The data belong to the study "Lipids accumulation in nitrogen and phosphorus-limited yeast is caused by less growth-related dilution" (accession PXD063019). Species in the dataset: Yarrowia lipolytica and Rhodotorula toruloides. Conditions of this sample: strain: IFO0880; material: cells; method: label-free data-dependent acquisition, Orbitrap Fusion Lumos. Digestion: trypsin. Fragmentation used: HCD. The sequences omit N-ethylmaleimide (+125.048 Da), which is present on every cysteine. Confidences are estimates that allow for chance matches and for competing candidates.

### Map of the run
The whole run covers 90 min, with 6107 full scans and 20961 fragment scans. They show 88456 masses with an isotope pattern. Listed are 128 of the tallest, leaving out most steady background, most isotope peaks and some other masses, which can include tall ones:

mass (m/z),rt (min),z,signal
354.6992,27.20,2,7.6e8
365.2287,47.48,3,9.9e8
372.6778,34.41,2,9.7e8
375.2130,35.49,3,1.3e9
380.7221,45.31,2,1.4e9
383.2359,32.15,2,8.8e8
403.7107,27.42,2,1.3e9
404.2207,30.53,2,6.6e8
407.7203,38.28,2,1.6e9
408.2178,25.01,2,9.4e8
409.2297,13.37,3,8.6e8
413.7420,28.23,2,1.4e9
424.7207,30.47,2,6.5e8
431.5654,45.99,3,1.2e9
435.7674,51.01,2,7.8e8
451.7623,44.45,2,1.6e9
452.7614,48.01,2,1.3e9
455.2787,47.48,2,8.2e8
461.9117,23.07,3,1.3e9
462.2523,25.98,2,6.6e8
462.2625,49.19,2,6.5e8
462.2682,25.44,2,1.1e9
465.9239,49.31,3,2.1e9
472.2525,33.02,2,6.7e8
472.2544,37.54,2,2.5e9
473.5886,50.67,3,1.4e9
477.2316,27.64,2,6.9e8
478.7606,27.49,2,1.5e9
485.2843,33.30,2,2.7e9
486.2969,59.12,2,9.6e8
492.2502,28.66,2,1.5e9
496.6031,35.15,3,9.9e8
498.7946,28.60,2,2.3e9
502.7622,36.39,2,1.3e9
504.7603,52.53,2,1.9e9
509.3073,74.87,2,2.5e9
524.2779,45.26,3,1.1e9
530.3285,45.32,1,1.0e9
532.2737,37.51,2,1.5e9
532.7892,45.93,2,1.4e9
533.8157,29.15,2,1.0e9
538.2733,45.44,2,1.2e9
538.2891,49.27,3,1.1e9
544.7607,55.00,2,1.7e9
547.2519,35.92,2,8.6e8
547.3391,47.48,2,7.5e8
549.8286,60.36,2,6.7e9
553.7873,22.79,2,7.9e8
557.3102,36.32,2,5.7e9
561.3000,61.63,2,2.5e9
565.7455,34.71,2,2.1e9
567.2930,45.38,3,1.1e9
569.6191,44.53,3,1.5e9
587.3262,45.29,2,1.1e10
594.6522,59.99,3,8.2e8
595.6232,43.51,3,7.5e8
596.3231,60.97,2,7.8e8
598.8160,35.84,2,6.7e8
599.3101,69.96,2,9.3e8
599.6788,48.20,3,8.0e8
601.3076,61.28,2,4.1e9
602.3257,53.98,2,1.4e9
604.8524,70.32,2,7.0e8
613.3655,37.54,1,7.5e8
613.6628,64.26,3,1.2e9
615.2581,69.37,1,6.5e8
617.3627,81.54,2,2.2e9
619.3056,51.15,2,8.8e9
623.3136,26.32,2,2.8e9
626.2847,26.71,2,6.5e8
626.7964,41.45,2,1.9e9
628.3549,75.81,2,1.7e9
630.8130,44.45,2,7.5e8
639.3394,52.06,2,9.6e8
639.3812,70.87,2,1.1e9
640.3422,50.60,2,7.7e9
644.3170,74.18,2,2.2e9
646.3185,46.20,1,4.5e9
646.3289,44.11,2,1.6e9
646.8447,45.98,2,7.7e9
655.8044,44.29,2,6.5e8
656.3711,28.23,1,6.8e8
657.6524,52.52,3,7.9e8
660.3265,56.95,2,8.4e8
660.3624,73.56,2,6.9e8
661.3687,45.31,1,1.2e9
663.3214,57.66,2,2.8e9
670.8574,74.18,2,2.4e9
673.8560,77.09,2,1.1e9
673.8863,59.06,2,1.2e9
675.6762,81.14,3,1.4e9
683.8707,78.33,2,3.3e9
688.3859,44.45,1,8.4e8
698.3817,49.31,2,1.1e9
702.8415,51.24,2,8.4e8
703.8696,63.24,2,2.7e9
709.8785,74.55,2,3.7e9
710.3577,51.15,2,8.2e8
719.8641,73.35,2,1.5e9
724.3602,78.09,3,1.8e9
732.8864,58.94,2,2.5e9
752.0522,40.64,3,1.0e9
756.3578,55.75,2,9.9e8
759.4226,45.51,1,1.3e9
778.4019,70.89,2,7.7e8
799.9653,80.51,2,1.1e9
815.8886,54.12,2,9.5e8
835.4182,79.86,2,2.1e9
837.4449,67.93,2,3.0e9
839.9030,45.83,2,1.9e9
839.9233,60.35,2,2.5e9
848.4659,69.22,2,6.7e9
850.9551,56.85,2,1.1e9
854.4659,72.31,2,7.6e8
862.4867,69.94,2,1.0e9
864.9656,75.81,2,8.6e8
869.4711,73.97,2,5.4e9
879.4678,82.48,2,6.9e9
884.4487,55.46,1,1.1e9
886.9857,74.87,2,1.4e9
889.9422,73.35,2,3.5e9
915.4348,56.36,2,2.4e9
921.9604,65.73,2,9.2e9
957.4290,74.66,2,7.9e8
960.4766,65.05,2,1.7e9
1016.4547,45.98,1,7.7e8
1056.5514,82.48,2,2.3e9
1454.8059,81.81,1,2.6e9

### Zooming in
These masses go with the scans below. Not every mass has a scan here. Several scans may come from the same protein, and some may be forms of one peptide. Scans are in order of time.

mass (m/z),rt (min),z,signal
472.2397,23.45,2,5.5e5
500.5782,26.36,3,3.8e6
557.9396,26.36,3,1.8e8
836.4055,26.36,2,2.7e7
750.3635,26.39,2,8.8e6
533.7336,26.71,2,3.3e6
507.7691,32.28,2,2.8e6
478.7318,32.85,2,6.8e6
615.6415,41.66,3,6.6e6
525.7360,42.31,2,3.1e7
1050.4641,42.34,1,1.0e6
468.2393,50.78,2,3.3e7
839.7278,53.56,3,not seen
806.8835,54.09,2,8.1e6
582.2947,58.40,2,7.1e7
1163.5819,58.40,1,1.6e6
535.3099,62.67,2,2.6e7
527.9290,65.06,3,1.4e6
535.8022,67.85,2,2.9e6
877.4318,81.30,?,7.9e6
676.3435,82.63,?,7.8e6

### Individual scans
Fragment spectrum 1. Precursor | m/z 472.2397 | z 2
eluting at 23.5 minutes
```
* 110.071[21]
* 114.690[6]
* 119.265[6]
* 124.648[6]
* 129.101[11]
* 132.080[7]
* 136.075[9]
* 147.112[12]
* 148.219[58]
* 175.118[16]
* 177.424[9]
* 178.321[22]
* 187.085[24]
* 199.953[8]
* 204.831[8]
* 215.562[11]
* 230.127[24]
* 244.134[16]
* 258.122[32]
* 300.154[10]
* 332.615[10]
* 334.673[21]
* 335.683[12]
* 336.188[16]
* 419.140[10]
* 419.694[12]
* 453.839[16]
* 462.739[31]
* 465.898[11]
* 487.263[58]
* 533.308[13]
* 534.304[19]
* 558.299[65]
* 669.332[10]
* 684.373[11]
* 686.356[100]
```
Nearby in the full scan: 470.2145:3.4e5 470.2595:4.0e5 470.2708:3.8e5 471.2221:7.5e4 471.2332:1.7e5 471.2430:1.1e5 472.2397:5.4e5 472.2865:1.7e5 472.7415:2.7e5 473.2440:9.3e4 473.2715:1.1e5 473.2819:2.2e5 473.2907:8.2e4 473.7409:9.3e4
Proposed peptide: AWQAPSQR
How sure: 80%
Other possibilities: another sequence or form, 20%
Source protein: FGENESH: predicted gene_5.393 protein (FGENESH: predicted gene_5.393, A0A0K3CEJ5), if the peptide is right
Fragment ions: 175.118 y_1+ +R, 487.263 y_4+ +PSQ, 244.134 y_4++, 558.299 y_5+ +A, 686.356 y_6+ +Q, 258.122 b_2+ +AW, 669.332 y_6-NH3+, 334.673 y_6-H2O++, 230.127 a_2+

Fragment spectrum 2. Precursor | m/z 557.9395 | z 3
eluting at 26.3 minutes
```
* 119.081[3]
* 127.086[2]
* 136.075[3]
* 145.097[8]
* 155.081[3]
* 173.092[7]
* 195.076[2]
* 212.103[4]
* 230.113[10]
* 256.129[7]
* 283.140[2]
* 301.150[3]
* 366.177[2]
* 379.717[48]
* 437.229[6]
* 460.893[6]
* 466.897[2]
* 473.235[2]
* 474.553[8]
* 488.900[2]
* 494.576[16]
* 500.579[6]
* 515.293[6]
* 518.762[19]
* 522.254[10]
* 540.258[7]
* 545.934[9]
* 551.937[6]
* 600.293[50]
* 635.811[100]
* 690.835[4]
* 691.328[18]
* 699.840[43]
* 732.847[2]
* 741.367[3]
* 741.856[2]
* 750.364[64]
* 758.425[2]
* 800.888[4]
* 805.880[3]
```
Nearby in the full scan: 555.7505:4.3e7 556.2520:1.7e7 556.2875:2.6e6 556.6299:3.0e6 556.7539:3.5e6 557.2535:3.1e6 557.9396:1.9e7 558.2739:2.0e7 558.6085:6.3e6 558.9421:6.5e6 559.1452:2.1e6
Proposed peptide: ATTQAYYDSRPVGSR
How sure: 99%
Source protein: pyridoxal 5'-phosphate synthase (RHTO0S_19e02432g, A0A061BL39)
Fragment ions: 515.293 y_5+, 758.425 y_7+ +SR, 379.717 y_7++, 437.229 y_8++ +D, 518.762 y_9++ +Y, 600.293 y_10++ +Y, 635.811 y_11++ +A, 699.840 y_12++ +Q, 466.897 y_12+++, 750.364 y_13++ +T, 500.579 y_13+++, 800.888 y_14++ +T, 173.092 b_2+ +AT, 473.235 b_5+ +TQA, 690.835 y_12-H2O++, 691.328 y_12-NH3++, 741.856 y_13-NH3++, 155.081 b_2-H2O+, 256.129 b_3-H2O+, 145.097 a_2+, 551.937 precursor-H2O+++, 212.103 int(TQ-H2O), 230.113 int(TQ), 283.140 int(TQA-H2O), 301.150 int(TQA), 136.075 immonium Y

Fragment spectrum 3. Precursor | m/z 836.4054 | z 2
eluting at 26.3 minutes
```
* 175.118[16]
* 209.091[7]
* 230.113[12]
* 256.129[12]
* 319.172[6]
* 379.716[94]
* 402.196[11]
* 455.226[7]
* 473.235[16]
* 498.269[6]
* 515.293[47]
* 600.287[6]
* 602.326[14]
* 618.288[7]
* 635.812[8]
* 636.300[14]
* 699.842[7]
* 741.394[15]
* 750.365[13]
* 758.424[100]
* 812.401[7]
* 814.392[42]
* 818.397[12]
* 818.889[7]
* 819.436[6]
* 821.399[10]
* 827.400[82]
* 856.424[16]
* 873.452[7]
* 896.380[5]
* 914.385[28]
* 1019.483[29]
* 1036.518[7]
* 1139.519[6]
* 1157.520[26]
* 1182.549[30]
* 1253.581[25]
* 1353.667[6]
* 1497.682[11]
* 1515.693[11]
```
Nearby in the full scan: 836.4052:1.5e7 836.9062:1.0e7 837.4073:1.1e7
Same neutral mass as scan 2, at another charge and at about the same time. Shared peaks include that scan's b_5+, y_5+, y_7+, y_7++, y_10++, y_11++, y_12++ and y_13++.
Proposed peptide: ATTQAYYDSRPVGSR
How sure: 99%
Source protein: pyridoxal 5'-phosphate synthase (RHTO0S_19e02432g, A0A061BL39)
Fragment ions: 175.118 y_1+ +R, 319.172 y_3+ +GS, 515.293 y_5+ +PV, 758.424 y_7+ +SR, 379.716 y_7++, 873.452 y_8+ +D, 1036.518 y_9+ +Y, 600.287 y_10++ +Y, 635.812 y_11++ +A, 699.842 y_12++ +Q, 750.365 y_13++ +T, 402.196 b_4+, 473.235 b_5+ +A, 636.300 b_6+ +Y, 914.385 b_8+ +YD, 1157.520 b_10+ +SR, 1497.682 b_14+, 498.269 y_5-NH3+, 741.394 y_7-NH3+, 856.424 y_8-NH3+, 1019.483 y_9-NH3+, 1182.549 y_10-NH3+, 1253.581 y_11-NH3+, 256.129 b_3-H2O+, 455.226 b_5-H2O+, 618.288 b_6-H2O+, 896.380 b_8-H2O+, 1139.519 b_10-H2O+, 827.400 precursor-H2O++, 230.113 int(TQ)

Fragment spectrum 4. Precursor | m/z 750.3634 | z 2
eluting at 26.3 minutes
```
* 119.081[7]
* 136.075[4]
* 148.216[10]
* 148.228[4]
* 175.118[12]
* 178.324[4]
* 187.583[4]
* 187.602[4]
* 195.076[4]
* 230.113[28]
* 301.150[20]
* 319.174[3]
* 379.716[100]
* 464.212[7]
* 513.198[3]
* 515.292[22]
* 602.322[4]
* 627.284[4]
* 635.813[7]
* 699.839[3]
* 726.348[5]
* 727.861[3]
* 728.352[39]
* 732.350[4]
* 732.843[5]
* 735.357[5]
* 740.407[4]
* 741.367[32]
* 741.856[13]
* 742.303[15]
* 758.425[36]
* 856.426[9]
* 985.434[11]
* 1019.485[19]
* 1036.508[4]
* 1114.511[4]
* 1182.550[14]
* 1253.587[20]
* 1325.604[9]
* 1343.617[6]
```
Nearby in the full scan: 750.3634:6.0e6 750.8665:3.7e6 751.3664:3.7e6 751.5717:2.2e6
Compared with scan 3, the neutral mass is about 172.08 Da lighter. The two peak together, so the shorter may have broken off the longer in the ion source. Recurring here: scan 3's y_1+, y_3+, y_5+, y_7+, y_7++, y_9+, y_11++ and y_12++. Shifted by that mass: scan 3's b_4+ to 230.113 (b_2+ here), b_5+ to 301.150 (b_3+ here), b_6+ to 464.212 (b_4+ here), b_8+ to 742.303 (b_6+ here), b_10+ to 985.434 (b_8+ here).
Proposed peptide: TQAYYDSRPVGSR
How sure: 99%
Source protein: pyridoxal 5'-phosphate synthase (RHTO0S_19e02432g, A0A061BL39)
Fragment ions: 175.118 y_1+ +R, 319.174 y_3+ +GS, 515.292 y_5+ +PV, 758.425 y_7+ +SR, 379.716 y_7++, 1036.508 y_9+ +YD, 635.813 y_11++ +AY, 699.839 y_12++ +Q, 230.113 b_2+ +TQ, 301.150 b_3+ +A, 464.212 b_4+ +Y, 742.303 b_6+ +YD, 985.434 b_8+ +SR, 1325.604 b_12+, 740.407 y_7-H2O+, 856.426 y_8-NH3+, 1019.485 y_9-NH3+, 1182.550 y_10-NH3+, 1253.587 y_11-NH3+, 741.856 precursor-NH3++, 513.198 int(AYYD), 136.075 immonium Y

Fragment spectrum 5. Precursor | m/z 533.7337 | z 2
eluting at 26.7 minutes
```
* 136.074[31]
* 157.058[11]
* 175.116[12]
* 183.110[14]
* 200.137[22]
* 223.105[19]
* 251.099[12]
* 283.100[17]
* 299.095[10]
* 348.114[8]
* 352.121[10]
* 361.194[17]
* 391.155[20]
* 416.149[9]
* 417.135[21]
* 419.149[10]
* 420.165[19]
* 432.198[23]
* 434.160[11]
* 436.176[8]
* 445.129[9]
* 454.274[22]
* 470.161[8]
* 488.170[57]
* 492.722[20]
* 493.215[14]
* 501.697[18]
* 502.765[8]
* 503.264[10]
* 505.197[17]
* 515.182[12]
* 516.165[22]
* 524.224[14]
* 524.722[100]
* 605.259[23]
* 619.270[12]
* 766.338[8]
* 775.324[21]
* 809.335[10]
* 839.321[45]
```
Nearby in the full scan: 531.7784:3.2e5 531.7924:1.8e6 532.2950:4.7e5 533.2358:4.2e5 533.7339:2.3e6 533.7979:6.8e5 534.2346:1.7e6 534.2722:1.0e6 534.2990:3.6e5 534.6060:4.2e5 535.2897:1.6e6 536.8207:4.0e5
Proposed peptide: QVSM(ox)DEWR
How sure: 99%
Source protein: Eukaryotic translation initiation factor 5B (FGENESH: predicted gene_5.522, A0A0K3CIQ8)
Fragment ions: 175.116 y_1+ +R, 361.194 y_2+ +W, 605.259 y_4+ +DE, 839.321 y_6+ +SM(ox), 420.165 y_6++, 775.324 y_6-CH4SO+, 200.137 a_2+, 524.722 precursor-H2O++

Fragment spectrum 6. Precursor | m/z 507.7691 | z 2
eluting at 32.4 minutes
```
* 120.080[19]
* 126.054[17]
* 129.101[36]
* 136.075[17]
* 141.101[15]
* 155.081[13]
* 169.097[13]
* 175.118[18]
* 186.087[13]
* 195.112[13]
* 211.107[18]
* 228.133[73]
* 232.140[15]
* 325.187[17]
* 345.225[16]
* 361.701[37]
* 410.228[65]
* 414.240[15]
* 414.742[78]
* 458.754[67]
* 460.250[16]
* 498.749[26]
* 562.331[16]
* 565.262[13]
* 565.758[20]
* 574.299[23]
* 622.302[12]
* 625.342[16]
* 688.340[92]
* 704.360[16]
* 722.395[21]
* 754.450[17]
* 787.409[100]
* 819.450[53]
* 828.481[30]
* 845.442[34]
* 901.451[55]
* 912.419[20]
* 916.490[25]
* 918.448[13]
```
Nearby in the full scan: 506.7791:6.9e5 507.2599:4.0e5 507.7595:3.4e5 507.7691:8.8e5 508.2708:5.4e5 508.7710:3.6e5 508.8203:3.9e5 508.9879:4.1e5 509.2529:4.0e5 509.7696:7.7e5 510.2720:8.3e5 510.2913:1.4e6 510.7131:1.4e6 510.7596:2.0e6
Proposed peptide: INVNNDLGR
How sure: 99%
Source protein: Armadillo-type fold (AAT19DRAFT_13860, A0A2T0AA13)
Fragment ions: 175.118 y_1+ +R, 232.140 y_2+ +G, 345.225 y_3+ +L, 460.250 y_4+ +D, 574.299 y_5+ +N, 688.340 y_6+ +N, 787.409 y_7+ +V, 901.451 y_8+ +N, 228.133 b_2+ +IN, 211.107 b_2-NH3+

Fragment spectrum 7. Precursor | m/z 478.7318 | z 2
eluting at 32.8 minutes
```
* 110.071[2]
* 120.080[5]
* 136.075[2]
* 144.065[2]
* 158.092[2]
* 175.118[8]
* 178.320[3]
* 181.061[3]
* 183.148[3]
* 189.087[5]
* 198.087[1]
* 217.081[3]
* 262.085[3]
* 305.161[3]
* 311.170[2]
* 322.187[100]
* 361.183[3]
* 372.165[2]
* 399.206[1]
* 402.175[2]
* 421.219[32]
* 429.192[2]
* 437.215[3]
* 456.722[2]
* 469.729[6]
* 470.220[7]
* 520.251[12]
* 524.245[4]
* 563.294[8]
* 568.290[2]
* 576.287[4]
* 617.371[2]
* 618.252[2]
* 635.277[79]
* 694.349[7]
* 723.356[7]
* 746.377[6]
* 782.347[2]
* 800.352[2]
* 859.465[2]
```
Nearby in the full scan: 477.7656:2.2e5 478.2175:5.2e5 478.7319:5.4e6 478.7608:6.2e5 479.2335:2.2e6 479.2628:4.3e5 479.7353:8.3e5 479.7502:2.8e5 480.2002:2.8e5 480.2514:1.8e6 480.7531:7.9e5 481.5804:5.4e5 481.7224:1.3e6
Proposed peptide: DTFRDFR
How sure: 75%
Other possibilities: another sequence or form, 25%
Source protein: Armadillo-type fold (AAT19DRAFT_13860, A0A2T0AA13), if the peptide is right
Fragment ions: 175.118 y_1+ +R, 322.187 y_2+ +F, 437.215 y_3+ +D, 421.219 y_6++ +TFR, 217.081 b_2+ +DT, 520.251 b_4+ +FR, 635.277 b_5+ +D, 782.347 b_6+ +F, 158.092 y_1-NH3+, 305.161 y_2-NH3+, 576.287 y_4-NH3+, 723.356 y_5-NH3+, 618.252 b_5-NH3+, 189.087 a_2+, 469.729 precursor-H2O++, 470.220 precursor-NH3++, 120.080 immonium F

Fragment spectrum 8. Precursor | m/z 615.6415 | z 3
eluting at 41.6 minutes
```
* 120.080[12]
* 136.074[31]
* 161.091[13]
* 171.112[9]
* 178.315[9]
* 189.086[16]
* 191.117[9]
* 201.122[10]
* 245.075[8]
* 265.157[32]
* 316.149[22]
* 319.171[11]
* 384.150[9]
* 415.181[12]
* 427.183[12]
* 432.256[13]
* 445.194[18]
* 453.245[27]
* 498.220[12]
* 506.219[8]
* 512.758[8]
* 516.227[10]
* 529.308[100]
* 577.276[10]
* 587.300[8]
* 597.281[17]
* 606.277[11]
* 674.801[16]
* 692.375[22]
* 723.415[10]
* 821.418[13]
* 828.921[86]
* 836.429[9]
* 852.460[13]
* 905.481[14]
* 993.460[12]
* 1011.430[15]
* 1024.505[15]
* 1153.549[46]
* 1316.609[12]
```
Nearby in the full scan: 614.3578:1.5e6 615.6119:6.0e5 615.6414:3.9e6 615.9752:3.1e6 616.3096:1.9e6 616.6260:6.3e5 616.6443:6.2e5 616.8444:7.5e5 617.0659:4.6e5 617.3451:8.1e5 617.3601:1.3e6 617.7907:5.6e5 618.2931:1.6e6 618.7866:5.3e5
Proposed peptide: TSPRPIAEGDEYPLGSR
How sure: 99%
Source protein: RHTO0S02e15082g1_1 (RHTO0S_02e15082g, A0A061AIW4)
Fragment ions: 319.171 y_3+ +GSR, 432.256 y_4+ +L, 529.308 y_5+ +P, 265.157 y_5++, 692.375 y_6+ +Y, 821.418 y_7+ +E, 993.460 y_9+ +GD, 597.281 y_11++ +AE, 828.921 y_15++, 189.086 b_2+ +TS, 723.415 b_7+, 852.460 b_8+ +E, 1024.505 b_10+ +GD, 512.758 b_10++, 1153.549 b_11+ +E, 577.276 b_11++, 1316.609 b_12+ +Y, 161.091 a_2+, 171.112 int(LG), 245.075 int(DE), 136.074 immonium Y

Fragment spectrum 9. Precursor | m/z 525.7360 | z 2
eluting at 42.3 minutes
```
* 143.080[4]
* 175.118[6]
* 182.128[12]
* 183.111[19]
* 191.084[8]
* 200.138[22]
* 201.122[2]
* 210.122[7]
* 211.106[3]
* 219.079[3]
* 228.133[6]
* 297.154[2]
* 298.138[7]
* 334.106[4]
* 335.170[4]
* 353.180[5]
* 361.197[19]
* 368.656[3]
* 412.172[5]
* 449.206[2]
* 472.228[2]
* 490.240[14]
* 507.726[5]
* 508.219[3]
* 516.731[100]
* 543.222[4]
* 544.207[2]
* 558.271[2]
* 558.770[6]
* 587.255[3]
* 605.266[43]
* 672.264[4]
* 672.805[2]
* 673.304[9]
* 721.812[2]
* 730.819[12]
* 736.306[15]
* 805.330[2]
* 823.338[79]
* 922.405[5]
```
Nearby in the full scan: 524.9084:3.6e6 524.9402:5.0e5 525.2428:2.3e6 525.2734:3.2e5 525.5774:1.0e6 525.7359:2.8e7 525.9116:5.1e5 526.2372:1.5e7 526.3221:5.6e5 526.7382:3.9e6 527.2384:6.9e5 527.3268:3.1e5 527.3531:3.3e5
Against scan 5, the neutral mass is about 16.00 Da lighter. Recurring here: scan 5's y_1+, y_2+ and y_4+. Moved by the same mass, divided by the ion's charge: that scan's y_6+ to 823.338, y_6++ to 412.172.
Proposed peptide: QVSMDEWR
How sure: 99%
Source protein: Eukaryotic translation initiation factor 5B (FGENESH: predicted gene_5.522, A0A0K3CIQ8)
Fragment ions: 175.118 y_1+ +R, 361.197 y_2+ +W, 490.240 y_3+ +E, 605.266 y_4+ +D, 736.306 y_5+ +M, 368.656 y_5++, 823.338 y_6+ +S, 412.172 y_6++, 922.405 y_7+ +V, 228.133 b_2+ +QV, 472.228 y_3-H2O+, 587.255 y_4-H2O+, 805.330 y_6-H2O+, 210.122 b_2-H2O+, 211.106 b_2-NH3+, 297.154 b_3-H2O+, 298.138 b_3-NH3+, 543.222 b_5-H2O+, 544.207 b_5-NH3+, 672.264 b_6-H2O+, 200.138 a_2+, 516.731 precursor-H2O++, 191.084 int(SM-CO), 219.079 int(SM), 334.106 int(SMD)

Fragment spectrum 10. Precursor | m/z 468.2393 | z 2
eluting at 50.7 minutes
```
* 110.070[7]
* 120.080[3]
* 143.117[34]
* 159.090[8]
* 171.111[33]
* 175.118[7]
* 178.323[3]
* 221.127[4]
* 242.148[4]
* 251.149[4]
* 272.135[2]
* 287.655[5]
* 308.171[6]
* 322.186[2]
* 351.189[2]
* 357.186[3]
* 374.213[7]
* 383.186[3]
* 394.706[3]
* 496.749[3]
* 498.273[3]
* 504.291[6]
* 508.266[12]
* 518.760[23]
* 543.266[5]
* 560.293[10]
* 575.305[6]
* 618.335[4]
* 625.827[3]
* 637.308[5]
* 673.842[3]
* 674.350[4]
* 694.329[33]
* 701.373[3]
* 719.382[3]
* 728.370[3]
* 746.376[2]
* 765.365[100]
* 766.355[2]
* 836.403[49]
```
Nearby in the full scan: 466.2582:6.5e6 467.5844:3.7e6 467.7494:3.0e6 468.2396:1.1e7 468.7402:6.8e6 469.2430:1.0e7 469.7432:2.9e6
Proposed peptide: VAAGEWFR
How sure: 99%
Source protein: BY PROTMAP: gi|342319412|gb|EGU11361.1| Glycosyltransferase family 69 protein [Rhodotorula glutinis ATCC 204091] (FGENESH: predicted gene_8.444, A0A0K3CIE2)
Fragment ions: 175.118 y_1+ +R, 322.186 y_2+ +F, 508.266 y_3+ +W, 637.308 y_4+ +E, 694.329 y_5+ +G, 765.365 y_6+ +A, 383.186 y_6++, 836.403 y_7+ +A, 171.111 b_2+ +VA, 242.148 b_3+ +A, 143.117 a_2+, 120.080 immonium F, 159.090 immonium W

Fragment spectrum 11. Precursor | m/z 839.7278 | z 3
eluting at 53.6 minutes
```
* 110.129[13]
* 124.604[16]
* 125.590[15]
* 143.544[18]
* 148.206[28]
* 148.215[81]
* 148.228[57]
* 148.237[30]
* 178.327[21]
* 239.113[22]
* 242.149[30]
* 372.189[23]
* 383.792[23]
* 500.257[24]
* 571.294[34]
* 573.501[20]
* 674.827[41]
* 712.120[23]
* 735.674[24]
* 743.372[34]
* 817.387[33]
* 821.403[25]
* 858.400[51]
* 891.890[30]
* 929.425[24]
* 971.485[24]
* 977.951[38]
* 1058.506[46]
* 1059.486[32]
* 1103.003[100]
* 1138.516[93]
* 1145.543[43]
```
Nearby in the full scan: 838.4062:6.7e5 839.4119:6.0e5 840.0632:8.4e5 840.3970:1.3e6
Proposed peptide: AGIASYTAHWDAQSSLDTAAHTSR
How sure: 90%
Source protein: BY PROTMAP: gi|472585002|gb|EMS22577.1| sterol 24-C-methyltransferase [Rhodosporidium toruloides NP11] gi|647400861|emb|CDR46685.1| RHTO0S13e00188g1_1 [Rhodosporidium toruloides] (FGENESH: predicted gene_3.271, A0A0K3C8B6)
Fragment ions: 500.257 y_4+, 571.294 y_5+ +A, 743.372 y_7+ +TA, 372.189 y_7++, 858.400 y_8+ +D, 971.485 y_9+ +L, 1145.543 y_11+ +SS, 977.951 y_18++, 1059.486 y_19++ +Y, 1103.003 y_20++ +S, 1138.516 y_21++ +A, 242.149 b_3+ +AGI, 1058.506 b_10+, 929.425 b_18-H2O++, 239.113 int(HT)

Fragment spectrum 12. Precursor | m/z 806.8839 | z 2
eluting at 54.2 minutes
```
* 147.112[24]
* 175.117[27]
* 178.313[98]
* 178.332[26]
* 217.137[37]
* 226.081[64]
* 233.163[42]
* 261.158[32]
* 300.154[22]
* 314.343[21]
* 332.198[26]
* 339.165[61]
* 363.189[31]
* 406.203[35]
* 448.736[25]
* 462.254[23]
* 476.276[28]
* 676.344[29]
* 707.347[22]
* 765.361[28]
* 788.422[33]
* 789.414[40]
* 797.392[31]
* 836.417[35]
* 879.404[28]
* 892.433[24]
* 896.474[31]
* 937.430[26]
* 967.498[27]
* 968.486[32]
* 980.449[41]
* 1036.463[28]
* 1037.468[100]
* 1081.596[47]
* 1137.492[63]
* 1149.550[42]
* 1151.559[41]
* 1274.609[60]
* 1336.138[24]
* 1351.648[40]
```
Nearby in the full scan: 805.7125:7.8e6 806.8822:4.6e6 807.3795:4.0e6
Proposed peptide: unassigned

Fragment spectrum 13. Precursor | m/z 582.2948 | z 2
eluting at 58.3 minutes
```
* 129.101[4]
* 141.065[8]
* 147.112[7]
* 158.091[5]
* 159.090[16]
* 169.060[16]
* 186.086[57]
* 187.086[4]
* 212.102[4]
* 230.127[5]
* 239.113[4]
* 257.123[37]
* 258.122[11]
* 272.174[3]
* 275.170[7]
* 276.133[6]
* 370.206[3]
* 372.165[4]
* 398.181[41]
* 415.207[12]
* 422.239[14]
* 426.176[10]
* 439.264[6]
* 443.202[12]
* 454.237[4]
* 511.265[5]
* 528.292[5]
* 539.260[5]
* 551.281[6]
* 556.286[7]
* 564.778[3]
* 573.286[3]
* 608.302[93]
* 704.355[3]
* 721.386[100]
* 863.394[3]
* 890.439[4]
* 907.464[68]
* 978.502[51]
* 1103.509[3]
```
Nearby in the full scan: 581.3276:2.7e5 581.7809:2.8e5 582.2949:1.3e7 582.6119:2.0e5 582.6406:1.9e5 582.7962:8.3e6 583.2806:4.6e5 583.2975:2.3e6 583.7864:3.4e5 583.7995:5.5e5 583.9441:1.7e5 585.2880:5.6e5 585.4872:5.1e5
Proposed peptide: ANAWLGEFQK
How sure: 99%
Source protein: Armadillo-type fold (AAT19DRAFT_13860, A0A2T0AA13)
Fragment ions: 147.112 y_1+ +K, 275.170 y_2+ +Q, 422.239 y_3+ +F, 551.281 y_4+ +E, 608.302 y_5+ +G, 721.386 y_6+ +L, 907.464 y_7+ +W, 454.237 y_7++, 978.502 y_8+ +A, 186.086 b_2+ +AN, 257.123 b_3+ +A, 443.202 b_4+ +W, 556.286 b_5+ +L, 129.101 y_1-H2O+, 704.355 y_6-NH3+, 890.439 y_7-NH3+, 169.060 b_2-NH3+, 239.113 b_3-H2O+, 426.176 b_4-NH3+, 539.260 b_5-NH3+, 158.091 a_2+, 415.207 a_4+, 528.292 a_5+, 573.286 precursor-H2O++, 230.127 int(AW-CO), 258.122 int(AW), 276.133 int(FQ), 372.165 int(NAW), 159.090 immonium W

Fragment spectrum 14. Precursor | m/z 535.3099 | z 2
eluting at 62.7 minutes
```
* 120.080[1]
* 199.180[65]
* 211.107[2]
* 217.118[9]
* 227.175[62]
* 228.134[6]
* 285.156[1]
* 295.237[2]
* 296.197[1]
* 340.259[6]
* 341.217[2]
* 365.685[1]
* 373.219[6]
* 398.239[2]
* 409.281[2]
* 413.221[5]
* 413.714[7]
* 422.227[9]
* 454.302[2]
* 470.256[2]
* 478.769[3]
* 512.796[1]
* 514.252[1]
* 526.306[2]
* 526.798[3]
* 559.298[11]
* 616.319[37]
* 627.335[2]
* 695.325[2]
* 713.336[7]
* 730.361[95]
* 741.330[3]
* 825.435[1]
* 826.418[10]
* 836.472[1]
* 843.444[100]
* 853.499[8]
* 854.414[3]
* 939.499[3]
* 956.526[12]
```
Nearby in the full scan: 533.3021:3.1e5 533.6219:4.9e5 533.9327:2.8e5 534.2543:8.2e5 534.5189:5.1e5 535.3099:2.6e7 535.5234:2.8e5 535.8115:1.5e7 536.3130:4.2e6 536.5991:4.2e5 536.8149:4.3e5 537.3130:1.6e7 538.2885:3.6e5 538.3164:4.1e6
Proposed peptide: LLINGWRPT
How sure: 99%
Source protein: BY PROTMAP: gi|342319412|gb|EGU11361.1| Glycosyltransferase family 69 protein [Rhodotorula glutinis ATCC 204091] (FGENESH: predicted gene_8.444, A0A0K3CIE2)
Fragment ions: 217.118 y_2+ +PT, 373.219 y_3+ +R, 559.298 y_4+ +W, 616.319 y_5+ +G, 730.361 y_6+ +N, 365.685 y_6++, 843.444 y_7+ +I, 422.227 y_7++, 956.526 y_8+ +L, 478.769 y_8++, 227.175 b_2+ +LL, 340.259 b_3+ +I, 454.302 b_4+ +N, 853.499 b_7+ +GWR, 713.336 y_6-NH3+, 825.435 y_7-H2O+, 826.418 y_7-NH3+, 413.221 y_7-H2O++, 413.714 y_7-NH3++, 939.499 y_8-NH3+, 470.256 y_8-NH3++, 836.472 b_7-NH3+, 199.180 a_2+, 526.306 precursor-H2O++, 526.798 precursor-NH3++, 228.134 int(IN), 285.156 int(ING), 341.217 int(LIN), 398.239 int(LING), 514.252 int(NGWR)

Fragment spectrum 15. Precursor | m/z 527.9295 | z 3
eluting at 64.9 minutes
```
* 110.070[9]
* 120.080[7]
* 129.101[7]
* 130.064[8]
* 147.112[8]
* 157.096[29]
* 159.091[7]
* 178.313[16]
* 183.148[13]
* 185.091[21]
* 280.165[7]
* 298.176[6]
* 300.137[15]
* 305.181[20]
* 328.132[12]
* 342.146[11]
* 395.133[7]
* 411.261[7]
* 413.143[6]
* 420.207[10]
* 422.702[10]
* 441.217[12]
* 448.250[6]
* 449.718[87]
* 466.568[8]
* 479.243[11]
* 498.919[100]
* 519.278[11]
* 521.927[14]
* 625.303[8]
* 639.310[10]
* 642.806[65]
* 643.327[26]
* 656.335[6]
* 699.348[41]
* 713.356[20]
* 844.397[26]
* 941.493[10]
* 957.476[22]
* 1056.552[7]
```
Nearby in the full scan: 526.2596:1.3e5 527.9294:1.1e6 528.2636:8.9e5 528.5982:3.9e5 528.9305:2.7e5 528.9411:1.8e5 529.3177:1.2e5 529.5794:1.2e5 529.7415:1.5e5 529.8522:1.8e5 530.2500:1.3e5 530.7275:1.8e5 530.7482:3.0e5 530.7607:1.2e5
Proposed peptide: SPICVIMGHVDTGK
How sure: 99%
Source protein: Eukaryotic translation initiation factor 5B (FGENESH: predicted gene_5.522, A0A0K3CIQ8)
Fragment ions: 147.112 y_1+ +K, 305.181 y_3+ +TG, 420.207 y_4+ +D, 519.278 y_5+ +V, 656.335 y_6+ +H, 713.356 y_7+ +G, 844.397 y_8+ +M, 422.702 y_8++, 957.476 y_9+ +I, 479.243 y_9++, 1056.552 y_10+ +V, 642.806 y_11++ +C, 699.348 y_12++ +I, 466.568 y_12+++, 498.919 y_13+++ +P, 185.091 b_2+ +SP, 298.176 b_3+ +I, 625.303 b_5+ +CV, 639.310 b_11++, 129.101 y_1-H2O+, 280.165 b_3-H2O+, 157.096 a_2+, 521.927 precursor-H2O+++, 300.137 int(CV-CO), 328.132 int(CV), 342.146 int(IC), 441.217 int(ICV), 110.070 immonium H

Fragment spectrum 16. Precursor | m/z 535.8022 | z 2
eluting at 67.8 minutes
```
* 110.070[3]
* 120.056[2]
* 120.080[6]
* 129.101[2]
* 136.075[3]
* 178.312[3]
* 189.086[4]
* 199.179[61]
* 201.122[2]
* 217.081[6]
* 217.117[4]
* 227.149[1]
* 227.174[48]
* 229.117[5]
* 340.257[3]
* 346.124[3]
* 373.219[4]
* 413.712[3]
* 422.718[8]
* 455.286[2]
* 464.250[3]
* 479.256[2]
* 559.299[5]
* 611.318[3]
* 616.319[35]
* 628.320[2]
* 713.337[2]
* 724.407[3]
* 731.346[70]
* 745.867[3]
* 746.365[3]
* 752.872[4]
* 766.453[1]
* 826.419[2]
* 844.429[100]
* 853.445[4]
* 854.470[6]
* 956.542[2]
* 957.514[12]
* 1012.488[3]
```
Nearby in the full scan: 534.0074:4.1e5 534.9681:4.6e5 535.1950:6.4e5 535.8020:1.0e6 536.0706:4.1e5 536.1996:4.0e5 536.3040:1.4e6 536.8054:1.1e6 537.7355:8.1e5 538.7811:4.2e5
Relative to scan 14, the neutral mass is about 0.98 Da heavier. Recurring here: that scan's b_2+, b_3+, y_2+, y_3+, y_4+ and y_5+. Shifted by that mass, divided by the ion's charge: that scan's b_4+ to 455.286, y_6+ to 731.346, y_7+ to 844.429, y_7++ to 422.718, y_8+ to 957.514.
Proposed peptide: LLIN(deam)GWRPT
How sure: 99%
Source protein: BY PROTMAP: gi|342319412|gb|EGU11361.1| Glycosyltransferase family 69 protein [Rhodotorula glutinis ATCC 204091] (FGENESH: predicted gene_8.444, A0A0K3CIE2)
Fragment ions: 217.117 y_2+ +PT, 373.219 y_3+ +R, 559.299 y_4+ +W, 616.319 y_5+ +G, 731.346 y_6+ +N(deam), 844.429 y_7+ +I, 422.718 y_7++, 957.514 y_8+ +L, 479.256 y_8++, 227.174 b_2+ +LL, 340.257 b_3+ +I, 455.286 b_4+ +N(deam), 713.337 y_6-H2O+, 826.419 y_7-H2O+, 413.712 y_7-H2O++, 199.179 a_2+, 201.122 int(IN(deam)-CO), 229.117 int(IN(deam))

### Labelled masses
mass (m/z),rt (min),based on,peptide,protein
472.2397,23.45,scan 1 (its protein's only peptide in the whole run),AWQAPSQR (uncertain),"FGENESH: predicted gene_5.393 protein (A0A0K3CEJ5), if the peptide is right (rests on one peptide)"
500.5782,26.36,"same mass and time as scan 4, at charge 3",TQAYYDSRPVGSR,pyridoxal 5'-phosphate synthase (A0A061BL39)
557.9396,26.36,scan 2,ATTQAYYDSRPVGSR,pyridoxal 5'-phosphate synthase (A0A061BL39)
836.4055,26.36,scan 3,ATTQAYYDSRPVGSR,pyridoxal 5'-phosphate synthase (A0A061BL39)
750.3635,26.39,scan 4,TQAYYDSRPVGSR,pyridoxal 5'-phosphate synthase (A0A061BL39)
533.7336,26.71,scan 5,QVSM(ox)DEWR,Eukaryotic translation initiation factor 5B (A0A0K3CIQ8)
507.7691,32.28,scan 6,INVNNDLGR,Armadillo-type fold (A0A2T0AA13)
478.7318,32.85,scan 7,DTFRDFR (uncertain),"Armadillo-type fold (A0A2T0AA13), if the peptide is right"
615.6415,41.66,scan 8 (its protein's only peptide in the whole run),TSPRPIAEGDEYPLGSR,RHTO0S02e15082g1_1 (A0A061AIW4) (rests on one peptide)
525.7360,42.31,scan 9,QVSMDEWR,Eukaryotic translation initiation factor 5B (A0A0K3CIQ8)
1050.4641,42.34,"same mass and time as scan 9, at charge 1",QVSMDEWR,Eukaryotic translation initiation factor 5B (A0A0K3CIQ8)
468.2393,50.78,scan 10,VAAGEWFR,BY PROTMAP: gi|342319412|gb|EGU11361.1| Glycosyltransferase family 69 protein [Rhodotorula glutinis ATCC 204091] (A0A0K3CIE2)
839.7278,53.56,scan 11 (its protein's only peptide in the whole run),AGIASYTAHWDAQSSLDTAAHTSR,BY PROTMAP: gi|472585002|gb|EMS22577.1| sterol 24-C-methyltransferase [Rhodosporidium toruloides NP11] gi|647400861|emb|CDR46685.1| RHTO0S13e00188g1_1 [Rhodosporidium toruloides] (A0A0K3C8B6) (rests on one peptide)
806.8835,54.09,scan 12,no label,-
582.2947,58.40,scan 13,ANAWLGEFQK,Armadillo-type fold (A0A2T0AA13)
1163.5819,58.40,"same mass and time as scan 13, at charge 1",ANAWLGEFQK,Armadillo-type fold (A0A2T0AA13)
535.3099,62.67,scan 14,LLINGWRPT,BY PROTMAP: gi|342319412|gb|EGU11361.1| Glycosyltransferase family 69 protein [Rhodotorula glutinis ATCC 204091] (A0A0K3CIE2)
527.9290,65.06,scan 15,SPICVIMGHVDTGK,Eukaryotic translation initiation factor 5B (A0A0K3CIQ8)
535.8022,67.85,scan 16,LLIN(deam)GWRPT,BY PROTMAP: gi|342319412|gb|EGU11361.1| Glycosyltransferase family 69 protein [Rhodotorula glutinis ATCC 204091] (A0A0K3CIE2)
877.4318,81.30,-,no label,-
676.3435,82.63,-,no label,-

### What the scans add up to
- Scans 2, 3 and 4: 2 peptides of pyridoxal 5'-phosphate synthase (RHTO0S_19e02432g, A0A061BL39). These scans cover residues 198-212 of its 323 residues.
- Scans 5, 9 and 15: 2 peptides of Eukaryotic translation initiation factor 5B (FGENESH: predicted gene_5.522, A0A0K3CIQ8). These scans cover residues 628-641 and 1208-1215 of its 1227 residues.
- Scans 6 and 13: 2 peptides of Armadillo-type fold (AAT19DRAFT_13860, A0A2T0AA13). These scans cover residues 28-37 and 161-169 of its 920 residues. Scan 7 may belong here too.
- Scans 10, 14 and 16: 2 peptides of BY PROTMAP: gi|342319412|gb|EGU11361.1| Glycosyltransferase family 69 protein [Rhodotorula glutinis ATCC 204091] (FGENESH: predicted gene_8.444, A0A0K3CIE2). These scans cover residues 1187-1194 and 1379-1387 of its 1387 residues.